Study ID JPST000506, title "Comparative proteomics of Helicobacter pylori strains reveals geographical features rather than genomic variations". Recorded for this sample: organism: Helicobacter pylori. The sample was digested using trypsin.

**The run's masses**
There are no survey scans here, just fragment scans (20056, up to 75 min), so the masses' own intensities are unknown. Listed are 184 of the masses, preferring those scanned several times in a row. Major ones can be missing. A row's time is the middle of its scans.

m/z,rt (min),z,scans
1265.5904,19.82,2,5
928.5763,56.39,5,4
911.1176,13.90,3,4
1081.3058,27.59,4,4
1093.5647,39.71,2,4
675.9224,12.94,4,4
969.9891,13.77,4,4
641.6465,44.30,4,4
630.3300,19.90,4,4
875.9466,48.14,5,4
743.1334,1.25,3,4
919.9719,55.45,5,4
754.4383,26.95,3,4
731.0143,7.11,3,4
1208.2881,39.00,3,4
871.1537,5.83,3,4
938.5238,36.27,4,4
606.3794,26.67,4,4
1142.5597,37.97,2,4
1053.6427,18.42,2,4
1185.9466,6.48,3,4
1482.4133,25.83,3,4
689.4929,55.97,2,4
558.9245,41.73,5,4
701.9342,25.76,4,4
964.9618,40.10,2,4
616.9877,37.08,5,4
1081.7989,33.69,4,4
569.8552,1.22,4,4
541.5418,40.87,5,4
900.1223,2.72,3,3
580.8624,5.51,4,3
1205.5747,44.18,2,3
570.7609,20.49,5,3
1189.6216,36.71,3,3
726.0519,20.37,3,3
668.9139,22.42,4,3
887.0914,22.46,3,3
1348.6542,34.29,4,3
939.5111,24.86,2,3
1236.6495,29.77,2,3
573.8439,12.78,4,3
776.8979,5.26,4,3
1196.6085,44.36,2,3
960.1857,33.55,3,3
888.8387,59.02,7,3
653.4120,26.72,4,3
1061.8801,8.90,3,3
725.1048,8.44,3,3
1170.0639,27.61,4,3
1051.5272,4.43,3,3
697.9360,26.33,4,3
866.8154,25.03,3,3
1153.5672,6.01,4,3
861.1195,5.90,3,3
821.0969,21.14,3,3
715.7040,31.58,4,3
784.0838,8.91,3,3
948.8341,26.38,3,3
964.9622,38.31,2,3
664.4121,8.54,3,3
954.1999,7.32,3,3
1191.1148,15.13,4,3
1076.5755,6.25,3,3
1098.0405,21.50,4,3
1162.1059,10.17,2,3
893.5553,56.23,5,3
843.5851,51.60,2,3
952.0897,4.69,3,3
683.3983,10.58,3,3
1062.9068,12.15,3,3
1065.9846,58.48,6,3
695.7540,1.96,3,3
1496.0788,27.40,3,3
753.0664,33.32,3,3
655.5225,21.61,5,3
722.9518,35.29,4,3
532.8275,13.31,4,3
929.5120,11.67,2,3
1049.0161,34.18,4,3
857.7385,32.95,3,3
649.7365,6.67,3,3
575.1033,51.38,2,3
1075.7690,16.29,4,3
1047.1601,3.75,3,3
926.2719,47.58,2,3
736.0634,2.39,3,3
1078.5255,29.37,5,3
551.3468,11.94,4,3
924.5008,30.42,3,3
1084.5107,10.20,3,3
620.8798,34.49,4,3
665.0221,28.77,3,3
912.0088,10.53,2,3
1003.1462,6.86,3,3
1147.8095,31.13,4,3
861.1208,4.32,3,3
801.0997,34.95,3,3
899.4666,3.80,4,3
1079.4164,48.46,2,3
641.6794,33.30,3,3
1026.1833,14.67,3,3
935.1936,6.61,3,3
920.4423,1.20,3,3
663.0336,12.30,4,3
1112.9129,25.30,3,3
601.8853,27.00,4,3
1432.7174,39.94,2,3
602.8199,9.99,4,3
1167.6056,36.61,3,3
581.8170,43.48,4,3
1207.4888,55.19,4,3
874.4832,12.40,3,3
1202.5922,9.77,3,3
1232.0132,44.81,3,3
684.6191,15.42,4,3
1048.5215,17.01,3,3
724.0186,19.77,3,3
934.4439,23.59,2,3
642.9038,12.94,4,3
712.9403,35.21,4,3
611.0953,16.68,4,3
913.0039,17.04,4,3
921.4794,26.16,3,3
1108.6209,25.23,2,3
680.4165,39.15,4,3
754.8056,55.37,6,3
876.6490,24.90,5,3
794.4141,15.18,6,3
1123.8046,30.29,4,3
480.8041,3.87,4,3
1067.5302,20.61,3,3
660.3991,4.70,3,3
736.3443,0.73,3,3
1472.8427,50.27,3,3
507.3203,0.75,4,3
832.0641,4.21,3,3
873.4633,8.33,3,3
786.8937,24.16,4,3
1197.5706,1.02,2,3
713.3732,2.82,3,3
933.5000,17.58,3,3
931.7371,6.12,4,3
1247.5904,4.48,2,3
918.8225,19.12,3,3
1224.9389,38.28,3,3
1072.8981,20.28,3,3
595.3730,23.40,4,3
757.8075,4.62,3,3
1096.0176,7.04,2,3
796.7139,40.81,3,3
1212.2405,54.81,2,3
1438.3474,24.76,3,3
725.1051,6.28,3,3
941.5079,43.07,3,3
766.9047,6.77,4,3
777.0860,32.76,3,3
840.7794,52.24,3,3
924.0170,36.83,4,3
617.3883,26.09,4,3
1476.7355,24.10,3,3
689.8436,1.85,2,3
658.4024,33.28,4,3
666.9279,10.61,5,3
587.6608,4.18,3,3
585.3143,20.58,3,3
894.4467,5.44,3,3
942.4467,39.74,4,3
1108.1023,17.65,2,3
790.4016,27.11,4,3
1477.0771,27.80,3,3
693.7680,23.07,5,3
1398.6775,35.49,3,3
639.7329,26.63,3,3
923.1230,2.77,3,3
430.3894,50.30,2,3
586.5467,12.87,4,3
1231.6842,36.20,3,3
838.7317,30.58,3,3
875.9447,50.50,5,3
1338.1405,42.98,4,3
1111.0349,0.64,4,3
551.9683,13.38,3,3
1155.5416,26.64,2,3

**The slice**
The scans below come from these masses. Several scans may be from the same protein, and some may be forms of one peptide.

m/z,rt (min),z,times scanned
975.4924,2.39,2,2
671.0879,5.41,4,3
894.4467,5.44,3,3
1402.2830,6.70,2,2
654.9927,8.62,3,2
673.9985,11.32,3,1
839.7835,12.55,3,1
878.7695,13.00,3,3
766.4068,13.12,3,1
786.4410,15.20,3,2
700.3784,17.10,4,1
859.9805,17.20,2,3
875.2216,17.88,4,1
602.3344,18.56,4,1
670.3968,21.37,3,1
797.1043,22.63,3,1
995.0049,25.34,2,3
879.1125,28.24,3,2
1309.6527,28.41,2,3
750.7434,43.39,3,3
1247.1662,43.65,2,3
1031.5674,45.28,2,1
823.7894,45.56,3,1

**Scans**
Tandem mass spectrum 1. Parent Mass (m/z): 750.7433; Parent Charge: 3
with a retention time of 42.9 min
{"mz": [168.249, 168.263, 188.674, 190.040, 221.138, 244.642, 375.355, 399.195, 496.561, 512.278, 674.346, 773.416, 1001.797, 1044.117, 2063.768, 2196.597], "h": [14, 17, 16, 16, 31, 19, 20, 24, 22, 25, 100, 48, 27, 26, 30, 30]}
Matched peaks: 674.35 (y7), 773.42 (y8), 399.20 (b4), 512.28 (b5)
Rank 1: GLNNIYTATVLAFVVGAQEAAK - weak
Source protein: Enoyl-ACP reductase (F7218_01660, A0A1Q4N084), if the peptide is right

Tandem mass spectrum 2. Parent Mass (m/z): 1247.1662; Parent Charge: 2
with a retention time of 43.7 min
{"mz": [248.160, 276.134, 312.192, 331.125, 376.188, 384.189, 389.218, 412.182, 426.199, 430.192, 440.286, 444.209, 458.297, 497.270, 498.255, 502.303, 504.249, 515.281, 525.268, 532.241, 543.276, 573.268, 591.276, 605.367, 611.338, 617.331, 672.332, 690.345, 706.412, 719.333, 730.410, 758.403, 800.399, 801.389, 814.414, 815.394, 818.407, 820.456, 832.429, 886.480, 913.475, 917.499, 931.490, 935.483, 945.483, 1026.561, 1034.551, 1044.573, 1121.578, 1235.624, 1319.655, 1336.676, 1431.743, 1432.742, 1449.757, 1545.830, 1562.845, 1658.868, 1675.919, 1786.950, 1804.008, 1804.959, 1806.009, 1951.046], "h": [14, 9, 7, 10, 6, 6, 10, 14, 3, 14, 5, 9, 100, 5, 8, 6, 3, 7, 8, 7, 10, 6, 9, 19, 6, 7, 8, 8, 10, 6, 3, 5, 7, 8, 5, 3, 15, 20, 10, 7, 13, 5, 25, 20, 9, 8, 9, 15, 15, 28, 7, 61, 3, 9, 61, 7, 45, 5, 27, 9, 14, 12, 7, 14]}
Matched peaks: 248.16 (y2), 458.30 (y4), 605.37 (y5), 706.41 (y6), 820.46 (y7), 935.48 (y8), 1034.55 (y9), 1121.58 (y10), 1235.62 (y11), 1336.68 (y12), 1449.76 (y13), 1562.85 (y14), 1675.92 (y15), 1951.05 (y17), 430.19 (b5), 543.28 (b6), 690.35 (b7), 818.41 (b8), 931.49 (b9), 1044.57 (b10), 440.29 (y4-H2O), 1319.66 (y12-NH3), 1431.74 (y13-H2O), 1432.74 (y13-NH3), 1545.83 (y14-NH3), 1786.95 (y16-NH3), 412.18 (b5-H2O), 525.27 (b6-H2O), 672.33 (b7-H2O), 800.40 (b8-H2O), 913.48 (b9-H2O), 1026.56 (b10-H2O), 515.28 (a6), 276.13 (int(FQ)), 312.19 (int(PLT)), 331.13 (int(DNT)), 376.19 (int(DLF)), 389.22 (int(LFQ)), 502.30 (int(LFQL)), 504.25 (int(DLFQ))
Rank 1: VGSADLFQLLLTNSVDNTFPLTK - very strong
Source protein: Cyclopropane fatty acid synthase (cfaS, A0AAW8XGQ5)

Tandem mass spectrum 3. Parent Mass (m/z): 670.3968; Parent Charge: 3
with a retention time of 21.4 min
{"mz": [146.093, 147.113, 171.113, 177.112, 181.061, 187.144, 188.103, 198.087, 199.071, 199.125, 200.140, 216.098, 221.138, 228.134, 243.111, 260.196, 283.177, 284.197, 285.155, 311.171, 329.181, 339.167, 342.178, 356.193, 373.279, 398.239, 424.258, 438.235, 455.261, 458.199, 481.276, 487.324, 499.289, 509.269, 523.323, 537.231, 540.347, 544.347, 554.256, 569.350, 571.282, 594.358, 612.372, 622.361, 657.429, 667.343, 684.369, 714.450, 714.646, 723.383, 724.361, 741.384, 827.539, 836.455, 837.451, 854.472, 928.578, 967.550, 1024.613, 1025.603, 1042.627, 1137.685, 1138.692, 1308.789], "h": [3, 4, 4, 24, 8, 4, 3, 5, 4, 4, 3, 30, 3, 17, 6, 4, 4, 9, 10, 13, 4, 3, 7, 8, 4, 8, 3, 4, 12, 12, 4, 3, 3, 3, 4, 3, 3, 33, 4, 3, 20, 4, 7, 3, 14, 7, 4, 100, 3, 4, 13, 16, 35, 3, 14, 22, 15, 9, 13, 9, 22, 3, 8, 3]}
Matched peaks: 147.11 (y1), 260.20 (y2), 373.28 (y3), 187.14 (y3²⁺), 487.32 (y4), 544.35 (y5), 657.43 (y6), 714.45 (y7), 827.54 (y8), 928.58 (y9), 1042.63 (y10), 216.10 (b2), 458.20 (b4), 571.28 (b5), 684.37 (b6), 741.38 (b7), 854.47 (b8), 967.55 (b9), 1024.61 (y10-H2O), 1025.60 (y10-NH3), 1137.69 (y11-H2O), 1138.69 (y11-NH3), 569.35 (y11-H2O²⁺), 1308.79 (y13-NH3), 198.09 (b2-H2O), 199.07 (b2-NH3), 554.26 (b5-NH3), 667.34 (b6-NH3), 723.38 (b7-H2O), 724.36 (b7-NH3), 836.46 (b8-H2O), 837.45 (b8-NH3), 188.10 (a2), 171.11 (int(LG)), 200.14 (int(NI-CO)), 228.13 (int(NI)), 243.11 (int(QN)), 284.20 (int(ILG)), 285.16 (int(LGN)), 311.17 (int(INT-H2O)), 329.18 (int(INT)), 342.18 (int(GLGN)), 356.19 (int(QNI)), 398.24 (int(NILG))
Rank 1: SQQNILGIINTIGLGNILK - very strong
Source protein: Transporter (HK440_03405, A0AAE7AT12)

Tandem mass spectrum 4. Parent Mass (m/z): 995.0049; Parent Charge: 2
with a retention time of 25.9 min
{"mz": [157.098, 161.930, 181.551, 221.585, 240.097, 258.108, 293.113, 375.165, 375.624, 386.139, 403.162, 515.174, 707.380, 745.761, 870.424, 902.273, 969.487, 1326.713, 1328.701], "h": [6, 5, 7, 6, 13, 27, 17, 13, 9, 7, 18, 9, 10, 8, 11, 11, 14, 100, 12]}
Matched peaks: 707.38 (y6), 870.42 (y7), 969.49 (y8), 1326.71 (y11), 258.11 (b2), 240.10 (b2-H2O), 403.16 (b3-H2O), 293.11 (int(YE))
Rank 1: EQYEIPFIVYANDLFK - strong
Source protein: Phosphoethanolamine--lipid A transferase EptA (B0X69_07665, A0A4Y4WTB8)

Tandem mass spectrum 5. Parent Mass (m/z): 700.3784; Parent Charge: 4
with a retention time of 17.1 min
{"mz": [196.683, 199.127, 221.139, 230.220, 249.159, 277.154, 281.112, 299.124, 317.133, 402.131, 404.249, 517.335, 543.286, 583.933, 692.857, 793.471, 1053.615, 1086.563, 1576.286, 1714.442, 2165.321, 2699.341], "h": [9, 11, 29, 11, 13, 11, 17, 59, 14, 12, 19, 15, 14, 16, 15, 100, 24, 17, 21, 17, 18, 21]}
Matched peaks: 404.25 (y4), 517.34 (y5), 793.47 (y7), 1053.62 (y9), 543.29 (b10²⁺)
Rank 1: LGIENKPAFDISAAC(cam)TGFIYLLSVAK - weak
Source protein: Beta-ketoacyl-[acyl-carrier-protein] synthase III (fabH, O24994), if the peptide is right

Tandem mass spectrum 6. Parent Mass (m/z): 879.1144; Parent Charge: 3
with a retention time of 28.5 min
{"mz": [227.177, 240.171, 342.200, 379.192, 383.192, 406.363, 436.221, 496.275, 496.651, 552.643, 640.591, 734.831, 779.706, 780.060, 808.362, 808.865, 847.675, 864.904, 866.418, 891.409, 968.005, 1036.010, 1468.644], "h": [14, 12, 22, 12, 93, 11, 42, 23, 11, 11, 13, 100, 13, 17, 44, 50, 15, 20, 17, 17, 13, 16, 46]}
Matched peaks: 891.41 (y7), 1468.64 (y12), 734.83 (y12²⁺), 808.36 (y13²⁺), 864.90 (y14²⁺), 379.19 (b4-NH3), 436.22 (b5-NH3), 342.20 (int(LDL)), 383.19 (int(PGLD)), 496.28 (int(PGLDL)), 808.87 (y13²⁺ 13C)
Rank 1: QGLPGLDLIIFPEYSTHGIMYDR - weak
Source protein: Aliphatic amidase (amiE, Q9ZME1), if the peptide is right

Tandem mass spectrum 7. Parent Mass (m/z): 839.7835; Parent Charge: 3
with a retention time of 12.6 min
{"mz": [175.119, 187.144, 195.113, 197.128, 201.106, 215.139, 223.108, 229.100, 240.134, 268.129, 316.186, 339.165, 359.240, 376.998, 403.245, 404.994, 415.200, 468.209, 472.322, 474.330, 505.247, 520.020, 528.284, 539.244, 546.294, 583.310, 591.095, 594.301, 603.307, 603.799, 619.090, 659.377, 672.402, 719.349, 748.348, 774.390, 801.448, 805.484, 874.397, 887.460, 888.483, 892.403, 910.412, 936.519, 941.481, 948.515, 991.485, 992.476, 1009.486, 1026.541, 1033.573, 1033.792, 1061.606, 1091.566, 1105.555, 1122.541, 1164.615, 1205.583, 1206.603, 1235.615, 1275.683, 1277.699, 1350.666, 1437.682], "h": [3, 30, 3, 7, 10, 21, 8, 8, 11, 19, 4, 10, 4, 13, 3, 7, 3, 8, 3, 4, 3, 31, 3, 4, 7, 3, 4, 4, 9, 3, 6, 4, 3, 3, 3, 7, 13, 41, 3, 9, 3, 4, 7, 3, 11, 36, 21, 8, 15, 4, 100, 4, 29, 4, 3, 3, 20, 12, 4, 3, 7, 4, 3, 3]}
Matched peaks: 187.14 (y3²⁺), 474.33 (y4), 805.48 (y7), 403.25 (y7²⁺), 936.52 (y8), 1033.57 (y9), 215.14 (b2), 316.19 (b3), 910.41 (b9), 1009.49 (b10), 1275.68 (y11-H2O), 197.13 (b2-H2O), 748.35 (b7-H2O), 892.40 (b9-H2O), 201.11 (int(PM-CO)), 229.10 (int(PM)), 546.29 (int(PSFTL)), 659.38 (int(PSFTLI))
Rank 1: TLTSSFESGVITLM(ox)PMPSFTLIK via the M+1 peak - strong
Source protein: Fumarate reductase iron-sulfur subunit (HGK51_00885, A0A086RSG6)

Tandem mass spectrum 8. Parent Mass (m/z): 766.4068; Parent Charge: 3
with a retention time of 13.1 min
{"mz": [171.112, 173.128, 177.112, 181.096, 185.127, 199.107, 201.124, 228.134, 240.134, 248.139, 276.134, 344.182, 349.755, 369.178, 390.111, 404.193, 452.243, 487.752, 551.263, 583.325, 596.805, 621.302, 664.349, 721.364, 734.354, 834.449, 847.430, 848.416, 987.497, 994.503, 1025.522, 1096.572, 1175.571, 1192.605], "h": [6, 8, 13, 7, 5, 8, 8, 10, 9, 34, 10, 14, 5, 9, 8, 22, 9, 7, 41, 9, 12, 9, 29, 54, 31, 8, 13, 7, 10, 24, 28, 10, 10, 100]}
Matched peaks: 173.13 (y3²⁺), 734.35 (y6), 847.43 (y7), 994.50 (y8), 1192.61 (y10), 596.81 (y10²⁺), 276.13 (b2), 404.19 (b3), 551.26 (b4), 664.35 (b5), 721.36 (b6), 834.45 (b7), 1175.57 (y10-NH3), 248.14 (a2), 171.11 (int(LG)), 181.10 (int(PT-H2O)), 185.13 (int(AL)), 199.11 (int(PT)), 201.12 (int(LS)), 390.11 (int(C(cam)ND))
Rank 1: (cam)-AFQFLGLSALPTFIC(cam)NDVVK - moderate
Source protein: NAD(P)H-dependent oxidoreductase (F7218_07480, A0A5M8VN75), if the peptide is right

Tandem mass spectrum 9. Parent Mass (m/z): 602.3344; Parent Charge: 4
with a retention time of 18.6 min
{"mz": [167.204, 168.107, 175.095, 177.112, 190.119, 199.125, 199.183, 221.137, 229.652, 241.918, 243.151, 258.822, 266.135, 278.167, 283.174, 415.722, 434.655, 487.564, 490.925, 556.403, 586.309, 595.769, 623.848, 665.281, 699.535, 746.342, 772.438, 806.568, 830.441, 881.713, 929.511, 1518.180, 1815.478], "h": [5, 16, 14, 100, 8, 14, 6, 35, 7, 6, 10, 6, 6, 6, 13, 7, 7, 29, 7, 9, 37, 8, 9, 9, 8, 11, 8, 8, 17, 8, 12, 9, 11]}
Matched peaks: 830.44 (y8), 415.72 (y8²⁺), 929.51 (y9), 623.85 (y12²⁺)
Rank 1: GLNNIYTATVLAFVVGAQEAAKR - weak
Source protein: Enoyl-ACP reductase (F7218_01660, A0A1Q4N084), if the peptide is right

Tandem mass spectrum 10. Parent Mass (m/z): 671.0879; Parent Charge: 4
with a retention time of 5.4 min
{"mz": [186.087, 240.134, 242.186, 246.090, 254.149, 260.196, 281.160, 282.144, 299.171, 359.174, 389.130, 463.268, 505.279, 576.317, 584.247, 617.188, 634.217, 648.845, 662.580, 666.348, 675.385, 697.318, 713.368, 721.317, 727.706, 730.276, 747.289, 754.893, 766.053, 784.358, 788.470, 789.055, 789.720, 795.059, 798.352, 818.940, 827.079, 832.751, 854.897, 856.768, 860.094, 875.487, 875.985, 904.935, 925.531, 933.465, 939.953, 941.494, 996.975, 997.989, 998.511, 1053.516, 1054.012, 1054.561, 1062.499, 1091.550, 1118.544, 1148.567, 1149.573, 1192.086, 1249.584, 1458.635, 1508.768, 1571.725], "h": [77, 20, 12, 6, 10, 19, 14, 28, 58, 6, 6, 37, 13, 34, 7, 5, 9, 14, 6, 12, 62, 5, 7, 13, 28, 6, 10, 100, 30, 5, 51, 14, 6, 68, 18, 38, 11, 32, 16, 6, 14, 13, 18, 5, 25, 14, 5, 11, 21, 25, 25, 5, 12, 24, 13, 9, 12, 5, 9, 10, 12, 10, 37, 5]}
Matched peaks: 260.20 (y2), 941.49 (y16²⁺), 998.51 (y17²⁺), 1148.57 (y20²⁺), 766.05 (y20³⁺), 1192.09 (y21²⁺), 795.06 (y21³⁺), 832.75 (y22³⁺), 186.09 (b2), 299.17 (b3), 242.19 (y2-H2O), 281.16 (b3-H2O), 282.14 (b3-NH3), 359.17 (int(NML)), 721.32 (int(PDELEH))
Rank 1: NALSD(cam)GANMLKPDELEHLVADMLK - very weak
Source protein: a variant or close relative of 2-dehydro-3-deoxyphosphooctonate aldolase (kdsA, P56060), if the peptide is right

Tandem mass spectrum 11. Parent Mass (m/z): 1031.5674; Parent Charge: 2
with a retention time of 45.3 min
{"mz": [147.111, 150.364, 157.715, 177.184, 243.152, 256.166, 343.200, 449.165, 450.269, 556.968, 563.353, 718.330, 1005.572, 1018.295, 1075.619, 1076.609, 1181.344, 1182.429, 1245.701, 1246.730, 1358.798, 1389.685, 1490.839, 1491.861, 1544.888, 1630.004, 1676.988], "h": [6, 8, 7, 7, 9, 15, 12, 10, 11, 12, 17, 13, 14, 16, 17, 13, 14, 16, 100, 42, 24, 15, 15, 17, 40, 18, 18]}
Matched peaks: 147.11 (y1), 450.27 (y4), 563.35 (y5), 1075.62 (y10), 1245.70 (y12), 1358.80 (y13), 1544.89 (y15), 256.17 (b3), 449.17 (int(FDAD))
Rank 1: VGVFDADIGLANLDVIFGVK - strong
Source protein: Flagellum site-determining protein YlxH (ylxH, O25678)

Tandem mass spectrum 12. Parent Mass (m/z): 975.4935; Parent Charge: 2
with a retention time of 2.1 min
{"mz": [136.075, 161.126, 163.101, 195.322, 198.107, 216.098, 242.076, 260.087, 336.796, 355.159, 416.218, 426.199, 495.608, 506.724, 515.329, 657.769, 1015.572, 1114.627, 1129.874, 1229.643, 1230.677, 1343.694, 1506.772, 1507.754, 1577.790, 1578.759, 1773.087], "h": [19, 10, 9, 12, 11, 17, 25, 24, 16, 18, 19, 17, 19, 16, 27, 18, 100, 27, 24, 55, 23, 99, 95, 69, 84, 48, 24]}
Matched peaks: 515.33 (y4), 1015.57 (y8), 1114.63 (y9), 1229.64 (y10), 1343.69 (y11), 1506.77 (y12), 1577.79 (y13), 260.09 (b3), 242.08 (b3-H2O), 355.16 (b4-H2O), 426.20 (b5-H2O), 136.08 (imm Y)
Rank 1: N(deam)GSIAYNDVSNLWNIIR - strong
Source protein: Toxin (HGK51_02995, A0ABD7CCW3)

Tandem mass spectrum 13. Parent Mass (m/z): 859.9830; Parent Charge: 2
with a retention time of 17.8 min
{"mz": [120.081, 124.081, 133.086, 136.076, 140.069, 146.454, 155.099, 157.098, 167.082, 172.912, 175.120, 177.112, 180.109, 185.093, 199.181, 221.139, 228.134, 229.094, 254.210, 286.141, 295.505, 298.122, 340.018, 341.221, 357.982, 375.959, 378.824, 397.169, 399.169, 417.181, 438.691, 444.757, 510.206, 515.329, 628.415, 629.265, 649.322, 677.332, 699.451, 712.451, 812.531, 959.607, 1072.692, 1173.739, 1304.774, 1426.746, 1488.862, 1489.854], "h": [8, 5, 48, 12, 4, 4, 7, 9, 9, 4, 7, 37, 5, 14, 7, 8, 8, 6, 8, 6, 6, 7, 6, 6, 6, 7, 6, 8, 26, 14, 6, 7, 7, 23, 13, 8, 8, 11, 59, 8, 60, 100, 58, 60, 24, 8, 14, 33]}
Matched peaks: 175.12 (y1), 515.33 (y4), 628.42 (y5), 699.45 (y6), 812.53 (y7), 959.61 (y8), 1072.69 (y9), 1173.74 (y10), 1304.77 (y11), 1488.86 (y13), 397.17 (b4-H2O), 629.27 (b6-H2O), 157.10 (int(PS-CO)), 167.08 (int(PS-H2O)), 185.09 (int(PS)), 228.13 (int(LN)), 286.14 (int(TPS)), 341.22 (int(LNL)), 417.18 (int(TPSM)), 677.33 (int(PSMTLF)), 120.08 (imm F)
Rank 1: ETPSMTLFIALNLIR - very strong
Source protein: Fumarate reductase iron-sulfur subunit (HGK51_00885, A0A086RSG6)

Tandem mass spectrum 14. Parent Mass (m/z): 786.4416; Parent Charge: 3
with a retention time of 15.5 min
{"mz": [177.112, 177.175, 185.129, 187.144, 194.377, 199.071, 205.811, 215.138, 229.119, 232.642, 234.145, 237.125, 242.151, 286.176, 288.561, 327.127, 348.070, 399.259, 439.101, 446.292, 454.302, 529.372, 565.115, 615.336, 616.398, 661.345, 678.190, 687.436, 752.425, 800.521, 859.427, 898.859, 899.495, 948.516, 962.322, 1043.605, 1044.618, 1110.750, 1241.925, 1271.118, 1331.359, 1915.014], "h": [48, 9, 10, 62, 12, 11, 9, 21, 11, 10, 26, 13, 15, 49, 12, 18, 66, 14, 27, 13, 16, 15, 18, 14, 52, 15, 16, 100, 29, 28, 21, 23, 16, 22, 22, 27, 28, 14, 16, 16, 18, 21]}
Matched peaks: 234.15 (y2), 446.29 (y4), 616.40 (y6), 687.44 (y7), 800.52 (y8), 1043.61 (y10), 752.43 (b7), 899.50 (b8), 215.14 (y4-NH3²⁺), 327.13 (int(PND))
Rank 1: KIAPNDLFSQSIDQIAGLLVSK - strong
Source protein: Flagellum site-determining protein YlxH (ylxH, O25678)

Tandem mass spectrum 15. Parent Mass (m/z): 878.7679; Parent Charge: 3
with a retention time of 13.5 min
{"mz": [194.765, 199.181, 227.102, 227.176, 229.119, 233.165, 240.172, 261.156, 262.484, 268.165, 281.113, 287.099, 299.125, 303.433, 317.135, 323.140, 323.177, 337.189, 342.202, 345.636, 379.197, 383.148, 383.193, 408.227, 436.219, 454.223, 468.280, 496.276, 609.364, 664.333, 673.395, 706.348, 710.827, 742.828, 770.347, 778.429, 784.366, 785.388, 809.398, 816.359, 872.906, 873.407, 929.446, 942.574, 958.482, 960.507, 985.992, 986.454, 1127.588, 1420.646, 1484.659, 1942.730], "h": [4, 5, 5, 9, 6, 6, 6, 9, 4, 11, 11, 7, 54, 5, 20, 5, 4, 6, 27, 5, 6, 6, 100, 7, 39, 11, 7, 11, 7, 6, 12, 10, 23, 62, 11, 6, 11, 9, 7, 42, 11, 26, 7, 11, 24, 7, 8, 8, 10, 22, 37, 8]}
Matched peaks: 770.35 (y6), 1484.66 (y12), 742.83 (y12²⁺), 816.36 (y13²⁺), 872.91 (y14²⁺), 929.45 (y15²⁺), 985.99 (y16²⁺), 379.20 (b4), 436.22 (b5), 664.33 (b7), 706.35 (y6-CH4SO), 1420.65 (y12-CH4SO), 710.83 (y12-CH4SO²⁺), 784.37 (y13-CH4SO²⁺), 408.23 (a5), 268.17 (int(GLP)), 342.20 (int(LDL)), 383.19 (int(PGLD)), 496.28 (int(PGLDL)), 609.36 (int(PGLDLI))
Rank 1: (pyro)-QGLPGLDLIIFPEYSTHGIM(ox)YDR - strong
Source protein: Aliphatic amidase (amiE, Q9ZME1)

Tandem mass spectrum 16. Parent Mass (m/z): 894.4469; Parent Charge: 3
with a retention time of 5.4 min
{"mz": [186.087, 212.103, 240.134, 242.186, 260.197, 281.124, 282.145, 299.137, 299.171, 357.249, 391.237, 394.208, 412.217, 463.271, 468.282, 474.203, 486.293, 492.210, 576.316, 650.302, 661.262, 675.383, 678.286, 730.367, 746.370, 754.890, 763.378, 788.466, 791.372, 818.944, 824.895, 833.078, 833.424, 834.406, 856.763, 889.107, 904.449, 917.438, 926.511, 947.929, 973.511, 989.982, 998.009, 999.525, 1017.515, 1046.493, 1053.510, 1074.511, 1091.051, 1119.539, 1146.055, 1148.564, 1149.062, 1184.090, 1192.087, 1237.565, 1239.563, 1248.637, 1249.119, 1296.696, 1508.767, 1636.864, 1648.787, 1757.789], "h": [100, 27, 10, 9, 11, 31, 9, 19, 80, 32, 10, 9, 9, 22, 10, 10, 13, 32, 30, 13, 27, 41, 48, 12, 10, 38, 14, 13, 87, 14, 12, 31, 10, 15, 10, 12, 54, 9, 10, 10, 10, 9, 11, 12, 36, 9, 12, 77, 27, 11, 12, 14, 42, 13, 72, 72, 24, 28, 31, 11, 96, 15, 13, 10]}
Matched peaks: 260.20 (y2), 391.24 (y3), 926.51 (y8), 1091.05 (y19²⁺), 1148.56 (y20²⁺), 1192.09 (y21²⁺), 1248.64 (y22²⁺), 186.09 (b2), 299.17 (b3), 1146.06 (b21²⁺), 242.19 (y2-H2O), 576.32 (y10-NH3²⁺), 746.37 (y13-H2O²⁺), 282.15 (b3-NH3)
Rank 1: NALSDGANMLK(cam)PDELEHLVADMLK - very weak; else NALSDGANMLKPDELE(cam)HLVADMLK - very weak; else NALSDGANMLKPDE(cam)LEHLVADMLK - very weak; else NALSDGANM(cam)LKPDELEHLVADMLK - very weak
Same sequence; the site is what is uncertain.
Source protein: a variant or close relative of 2-dehydro-3-deoxyphosphooctonate aldolase (kdsA, P56060), if the peptide is right

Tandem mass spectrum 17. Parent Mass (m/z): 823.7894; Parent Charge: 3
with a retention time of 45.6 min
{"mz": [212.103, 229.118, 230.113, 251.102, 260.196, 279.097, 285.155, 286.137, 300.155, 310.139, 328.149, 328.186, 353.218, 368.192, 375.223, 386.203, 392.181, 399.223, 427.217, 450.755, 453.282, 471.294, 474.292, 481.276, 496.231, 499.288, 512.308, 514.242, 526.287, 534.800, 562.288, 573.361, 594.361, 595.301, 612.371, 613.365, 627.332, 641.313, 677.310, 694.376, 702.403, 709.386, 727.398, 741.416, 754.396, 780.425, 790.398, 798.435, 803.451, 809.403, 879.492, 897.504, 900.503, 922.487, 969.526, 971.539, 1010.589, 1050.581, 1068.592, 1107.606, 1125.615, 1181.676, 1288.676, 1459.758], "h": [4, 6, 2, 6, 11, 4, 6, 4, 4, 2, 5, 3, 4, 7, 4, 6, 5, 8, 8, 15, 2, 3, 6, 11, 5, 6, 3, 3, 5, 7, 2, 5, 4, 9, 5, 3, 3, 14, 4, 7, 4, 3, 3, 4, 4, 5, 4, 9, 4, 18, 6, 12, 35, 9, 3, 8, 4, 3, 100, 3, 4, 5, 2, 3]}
Matched peaks: 260.20 (y2), 375.22 (y3), 474.29 (y4), 573.36 (y5), 702.40 (y6), 803.45 (y7), 900.50 (y8), 450.76 (y8²⁺), 971.54 (y9), 1068.59 (y10), 534.80 (y10²⁺), 1181.68 (y11), 1459.76 (y13), 285.16 (b3), 386.20 (b4), 499.29 (b5), 612.37 (b6), 727.40 (b7), 798.44 (b8), 897.50 (b9), 1010.59 (b10), 1125.62 (b11), 1288.68 (b12), 1050.58 (y10-H2O), 526.29 (y10-NH3²⁺), 368.19 (b4-H2O), 481.28 (b5-H2O), 594.36 (b6-H2O), 709.39 (b7-H2O), 780.43 (b8-H2O), 879.49 (b9-H2O), 1107.61 (b11-H2O), 471.29 (a5), 212.10 (int(QT-H2O)), 229.12 (int(LD)), 230.11 (int(QT)), 251.10 (int(DY-CO)), 279.10 (int(DY)), 286.14 (int(DAV)), 300.16 (int(LDA)), 310.14 (int(PTE-H2O)), 328.15 (int(PTE)), 328.19 (int(VID)), 392.18 (int(IDY)), 399.22 (int(LDAV)), 427.22 (int(PTEV)), 641.31 (int(PTEVVD))
Rank 1: GVQTLLDAVIDYLPAPTEVVDIK - very strong
Source protein: Elongation factor G (fusA, P56002)

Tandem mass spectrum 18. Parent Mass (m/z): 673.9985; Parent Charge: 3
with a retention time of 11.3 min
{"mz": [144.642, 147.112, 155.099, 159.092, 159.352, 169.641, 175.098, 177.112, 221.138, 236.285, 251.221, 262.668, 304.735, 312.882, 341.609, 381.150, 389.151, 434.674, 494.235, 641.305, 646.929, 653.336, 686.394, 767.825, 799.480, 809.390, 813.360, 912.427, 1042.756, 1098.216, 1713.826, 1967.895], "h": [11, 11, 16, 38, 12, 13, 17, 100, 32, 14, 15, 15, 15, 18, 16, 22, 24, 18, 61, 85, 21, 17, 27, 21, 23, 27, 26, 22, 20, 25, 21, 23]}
Matched peaks: 147.11 (y1), 653.34 (y5), 813.36 (y6), 912.43 (y7), 381.15 (b3), 494.24 (b4), 641.31 (b5), 809.39 (b7), 159.09 (imm W)
Rank 1: (cam)-AHDLFPALWVC(cam)DLFMK - moderate
Source protein: Ribonucleoside-diphosphate reductase subunit alpha (nrdA, Q9ZLF9), if the peptide is right

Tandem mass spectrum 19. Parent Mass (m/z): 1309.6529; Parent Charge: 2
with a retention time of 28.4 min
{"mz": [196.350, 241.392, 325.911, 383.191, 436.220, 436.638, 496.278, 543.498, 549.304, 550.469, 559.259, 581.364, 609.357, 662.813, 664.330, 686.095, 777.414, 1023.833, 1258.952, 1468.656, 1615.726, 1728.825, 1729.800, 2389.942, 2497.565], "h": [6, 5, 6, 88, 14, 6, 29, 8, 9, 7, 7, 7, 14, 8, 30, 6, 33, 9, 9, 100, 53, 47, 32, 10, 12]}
Against scan 15, this peptide measures about 15.99 Da lighter. Shared peaks include that scan's b5 and b7. Moved by the same mass: that scan's y12 to 1468.66.
Matched peaks: 1468.66 (y12), 1615.73 (y13), 1728.83 (y14), 436.22 (b5), 549.30 (b6), 664.33 (b7), 777.41 (b8), 383.19 (int(PGLD)), 496.28 (int(PGLDL))
Rank 1: (pyro)-QGLPGLDLIIFPEYSTHGIMYDR - strong
Source protein: Aliphatic amidase (amiE, Q9ZME1)

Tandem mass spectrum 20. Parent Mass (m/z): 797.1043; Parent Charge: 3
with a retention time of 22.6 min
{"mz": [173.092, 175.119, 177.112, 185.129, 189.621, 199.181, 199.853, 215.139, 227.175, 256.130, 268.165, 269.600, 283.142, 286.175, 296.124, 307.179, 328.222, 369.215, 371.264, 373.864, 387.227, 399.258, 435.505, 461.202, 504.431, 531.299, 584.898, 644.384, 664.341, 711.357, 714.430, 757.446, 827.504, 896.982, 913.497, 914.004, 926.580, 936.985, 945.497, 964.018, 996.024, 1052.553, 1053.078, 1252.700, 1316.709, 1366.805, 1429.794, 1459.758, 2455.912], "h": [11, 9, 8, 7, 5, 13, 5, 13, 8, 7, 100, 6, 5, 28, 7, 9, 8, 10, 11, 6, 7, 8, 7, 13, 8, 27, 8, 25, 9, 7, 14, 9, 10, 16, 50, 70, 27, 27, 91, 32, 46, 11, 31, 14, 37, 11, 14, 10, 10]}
Matched peaks: 175.12 (y1), 531.30 (y4), 644.38 (y5), 1316.71 (y11), 1429.79 (y12), 945.50 (y16²⁺), 996.02 (y17²⁺), 173.09 (b2), 286.18 (b3), 399.26 (b4), 913.50 (y16-CH4SO²⁺), 936.99 (y16-NH3²⁺), 964.02 (y17-CH4SO²⁺), 268.17 (b3-H2O), 371.26 (a4), 199.18 (int(II-CO)), 215.14 (int(TI)), 227.18 (int(II)), 328.22 (int(TII)), 461.20 (int(PSEF)), 914.00 (y16-CH4SO²⁺ 13C)
Rank 1: ATIITPSEFLGNLM(ox)QLLNNKR - very strong
Source protein: Elongation factor 4 (lepA, O25122)

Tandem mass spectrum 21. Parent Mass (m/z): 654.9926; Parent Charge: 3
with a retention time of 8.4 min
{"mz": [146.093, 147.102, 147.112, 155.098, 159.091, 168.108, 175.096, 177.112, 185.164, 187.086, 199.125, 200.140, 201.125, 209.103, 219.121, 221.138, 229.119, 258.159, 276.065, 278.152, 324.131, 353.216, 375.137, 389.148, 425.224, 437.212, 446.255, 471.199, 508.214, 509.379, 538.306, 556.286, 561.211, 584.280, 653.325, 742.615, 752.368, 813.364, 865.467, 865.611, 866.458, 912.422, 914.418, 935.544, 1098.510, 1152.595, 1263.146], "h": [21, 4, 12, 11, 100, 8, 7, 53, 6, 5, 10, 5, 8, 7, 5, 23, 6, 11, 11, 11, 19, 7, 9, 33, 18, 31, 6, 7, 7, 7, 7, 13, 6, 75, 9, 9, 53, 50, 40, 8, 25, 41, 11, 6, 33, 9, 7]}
Matched peaks: 147.11 (y1), 278.15 (y2), 425.22 (y3), 538.31 (y4), 653.33 (y5), 813.36 (y6), 912.42 (y7), 1098.51 (y8), 209.10 (b2), 324.13 (b3), 437.21 (b4), 584.28 (b5), 752.37 (b7), 865.47 (b8), 556.29 (a5), 201.13 (int(DL-CO)), 229.12 (int(DL)), 276.07 (int(C(cam)D)), 389.15 (int(C(cam)DL)), 561.21 (int(WVC(cam)D)), 159.09 (imm W)
Rank 1: AHDLFPALWVC(cam)DLFMK - very strong
Source protein: Ribonucleoside-diphosphate reductase subunit alpha (nrdA, Q9ZLF9)

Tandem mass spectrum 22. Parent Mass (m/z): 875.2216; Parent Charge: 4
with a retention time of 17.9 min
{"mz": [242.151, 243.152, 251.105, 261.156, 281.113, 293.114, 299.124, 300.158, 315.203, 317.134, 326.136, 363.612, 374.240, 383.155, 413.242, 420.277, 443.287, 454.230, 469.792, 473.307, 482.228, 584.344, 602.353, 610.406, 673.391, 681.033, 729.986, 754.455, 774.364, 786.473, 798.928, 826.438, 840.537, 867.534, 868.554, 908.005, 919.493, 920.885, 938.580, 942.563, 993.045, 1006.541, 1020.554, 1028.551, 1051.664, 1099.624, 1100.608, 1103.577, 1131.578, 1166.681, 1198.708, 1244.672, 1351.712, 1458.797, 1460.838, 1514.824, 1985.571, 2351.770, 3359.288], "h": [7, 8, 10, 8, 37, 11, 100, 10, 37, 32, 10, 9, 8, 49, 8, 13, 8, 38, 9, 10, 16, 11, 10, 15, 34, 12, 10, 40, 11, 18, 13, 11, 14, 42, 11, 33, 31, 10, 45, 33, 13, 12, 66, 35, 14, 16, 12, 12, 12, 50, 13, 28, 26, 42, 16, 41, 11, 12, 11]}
Matched peaks: 315.20 (y3), 840.54 (y8), 1099.62 (y10), 1198.71 (y11), 1514.82 (y14), 1020.55 (y19²⁺), 610.41 (b5), 754.46 (b7), 867.53 (b8), 938.58 (b9), 469.79 (b9²⁺), 1051.66 (b10), 1166.68 (b11), 1458.80 (b13), 798.93 (y15-NH3²⁺), 242.15 (int(GIA)), 300.16 (int(ALD)), 413.24 (int(IALD))
Rank 1: LRQIVSGIALDYEPESLVGQMVC(cam)VVANLKPAK - strong
Source protein: a variant or close relative of Methionine--tRNA ligase (metG, P56127)

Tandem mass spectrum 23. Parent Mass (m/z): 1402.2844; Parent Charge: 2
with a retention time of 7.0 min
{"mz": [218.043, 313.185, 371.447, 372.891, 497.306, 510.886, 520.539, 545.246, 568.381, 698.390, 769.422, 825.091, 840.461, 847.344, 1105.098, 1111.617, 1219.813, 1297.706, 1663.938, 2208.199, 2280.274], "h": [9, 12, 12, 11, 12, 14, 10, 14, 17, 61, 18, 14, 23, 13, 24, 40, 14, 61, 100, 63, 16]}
Matched peaks: 698.39 (y7), 769.42 (y8), 840.46 (y9), 1111.62 (y12), 1297.71 (y14), 1663.94 (y18), 2208.20 (y22), 313.19 (b4), 545.25 (int(PWNF))
Rank 1: GVGVVIAPWNFPVGISVGTIAAPLAAGNR - strong
Source protein: L-glutamate gamma-semialdehyde dehydrogenase (F7218_02085, A0A7K1NZN3)

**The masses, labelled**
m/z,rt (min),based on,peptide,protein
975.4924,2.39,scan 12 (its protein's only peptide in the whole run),N(deam)GSIAYNDVSNLWNIIR,Toxin (A0ABD7CCW3) (rests on one peptide)
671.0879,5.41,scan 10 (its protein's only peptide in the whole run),NALSD(cam)GANMLKPDELEHLVADMLK (only a guess),"a variant or close relative of kdsA, if the peptide is right (rests on one peptide)"
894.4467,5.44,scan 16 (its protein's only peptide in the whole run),NALSDGANMLK(cam)PDELEHLVADMLK (only a guess),"a variant or close relative of kdsA, if the peptide is right (rests on one peptide)"
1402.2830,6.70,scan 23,GVGVVIAPWNFPVGISVGTIAAPLAAGNR,L-glutamate gamma-semialdehyde dehydrogenase (A0A7K1NZN3)
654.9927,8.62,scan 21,AHDLFPALWVC(cam)DLFMK,nrdA
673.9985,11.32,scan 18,(cam)-AHDLFPALWVC(cam)DLFMK (uncertain),"nrdA, if the peptide is right"
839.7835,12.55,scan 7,TLTSSFESGVITLM(ox)PMPSFTLIK via the M+1 peak,Fumarate reductase iron-sulfur subunit (A0A086RSG6)
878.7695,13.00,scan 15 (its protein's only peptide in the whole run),(pyro)-QGLPGLDLIIFPEYSTHGIM(ox)YDR,amiE (rests on one peptide)
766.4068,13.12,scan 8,(cam)-AFQFLGLSALPTFIC(cam)NDVVK (uncertain),"NAD(P)H-dependent oxidoreductase (A0A5M8VN75), if the peptide is right"
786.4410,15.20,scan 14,KIAPNDLFSQSIDQIAGLLVSK,ylxH
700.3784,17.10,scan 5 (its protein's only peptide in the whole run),LGIENKPAFDISAAC(cam)TGFIYLLSVAK (uncertain),"fabH, if the peptide is right (rests on one peptide)"
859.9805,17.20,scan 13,ETPSMTLFIALNLIR,Fumarate reductase iron-sulfur subunit (A0A086RSG6)
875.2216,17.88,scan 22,LRQIVSGIALDYEPESLVGQMVC(cam)VVANLKPAK,a variant or close relative of metG
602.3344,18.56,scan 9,GLNNIYTATVLAFVVGAQEAAKR (uncertain),"Enoyl-ACP reductase (A0A1Q4N084), if the peptide is right"
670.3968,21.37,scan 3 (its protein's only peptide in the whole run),SQQNILGIINTIGLGNILK,Transporter (A0AAE7AT12) (rests on one peptide)
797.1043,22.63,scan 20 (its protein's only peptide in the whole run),ATIITPSEFLGNLM(ox)QLLNNKR,lepA (rests on one peptide)
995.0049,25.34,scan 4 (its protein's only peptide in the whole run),EQYEIPFIVYANDLFK,Phosphoethanolamine--lipid A transferase EptA (A0A4Y4WTB8) (rests on one peptide)
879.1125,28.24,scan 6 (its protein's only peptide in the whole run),QGLPGLDLIIFPEYSTHGIMYDR (uncertain),"amiE, if the peptide is right (rests on one peptide)"
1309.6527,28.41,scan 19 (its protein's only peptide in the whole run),(pyro)-QGLPGLDLIIFPEYSTHGIMYDR,amiE (rests on one peptide)
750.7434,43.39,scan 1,GLNNIYTATVLAFVVGAQEAAK (uncertain),"Enoyl-ACP reductase (A0A1Q4N084), if the peptide is right"
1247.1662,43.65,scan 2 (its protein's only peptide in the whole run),VGSADLFQLLLTNSVDNTFPLTK,cfaS (rests on one peptide)
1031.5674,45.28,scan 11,VGVFDADIGLANLDVIFGVK,ylxH
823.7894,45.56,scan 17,GVQTLLDAVIDYLPAPTEVVDIK,fusA

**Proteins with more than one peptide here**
- Scans 7 and 13: 2 peptides of Fumarate reductase iron-sulfur subunit (HGK51_00885, A0A086RSG6). These scans cover residues 33-47 and 82-104 of its 245 residues.
- Scans 11 and 14: 2 peptides of Flagellum site-determining protein YlxH (ylxH, O25678). These scans cover residues 59-78 and 248-269 of its 294 residues.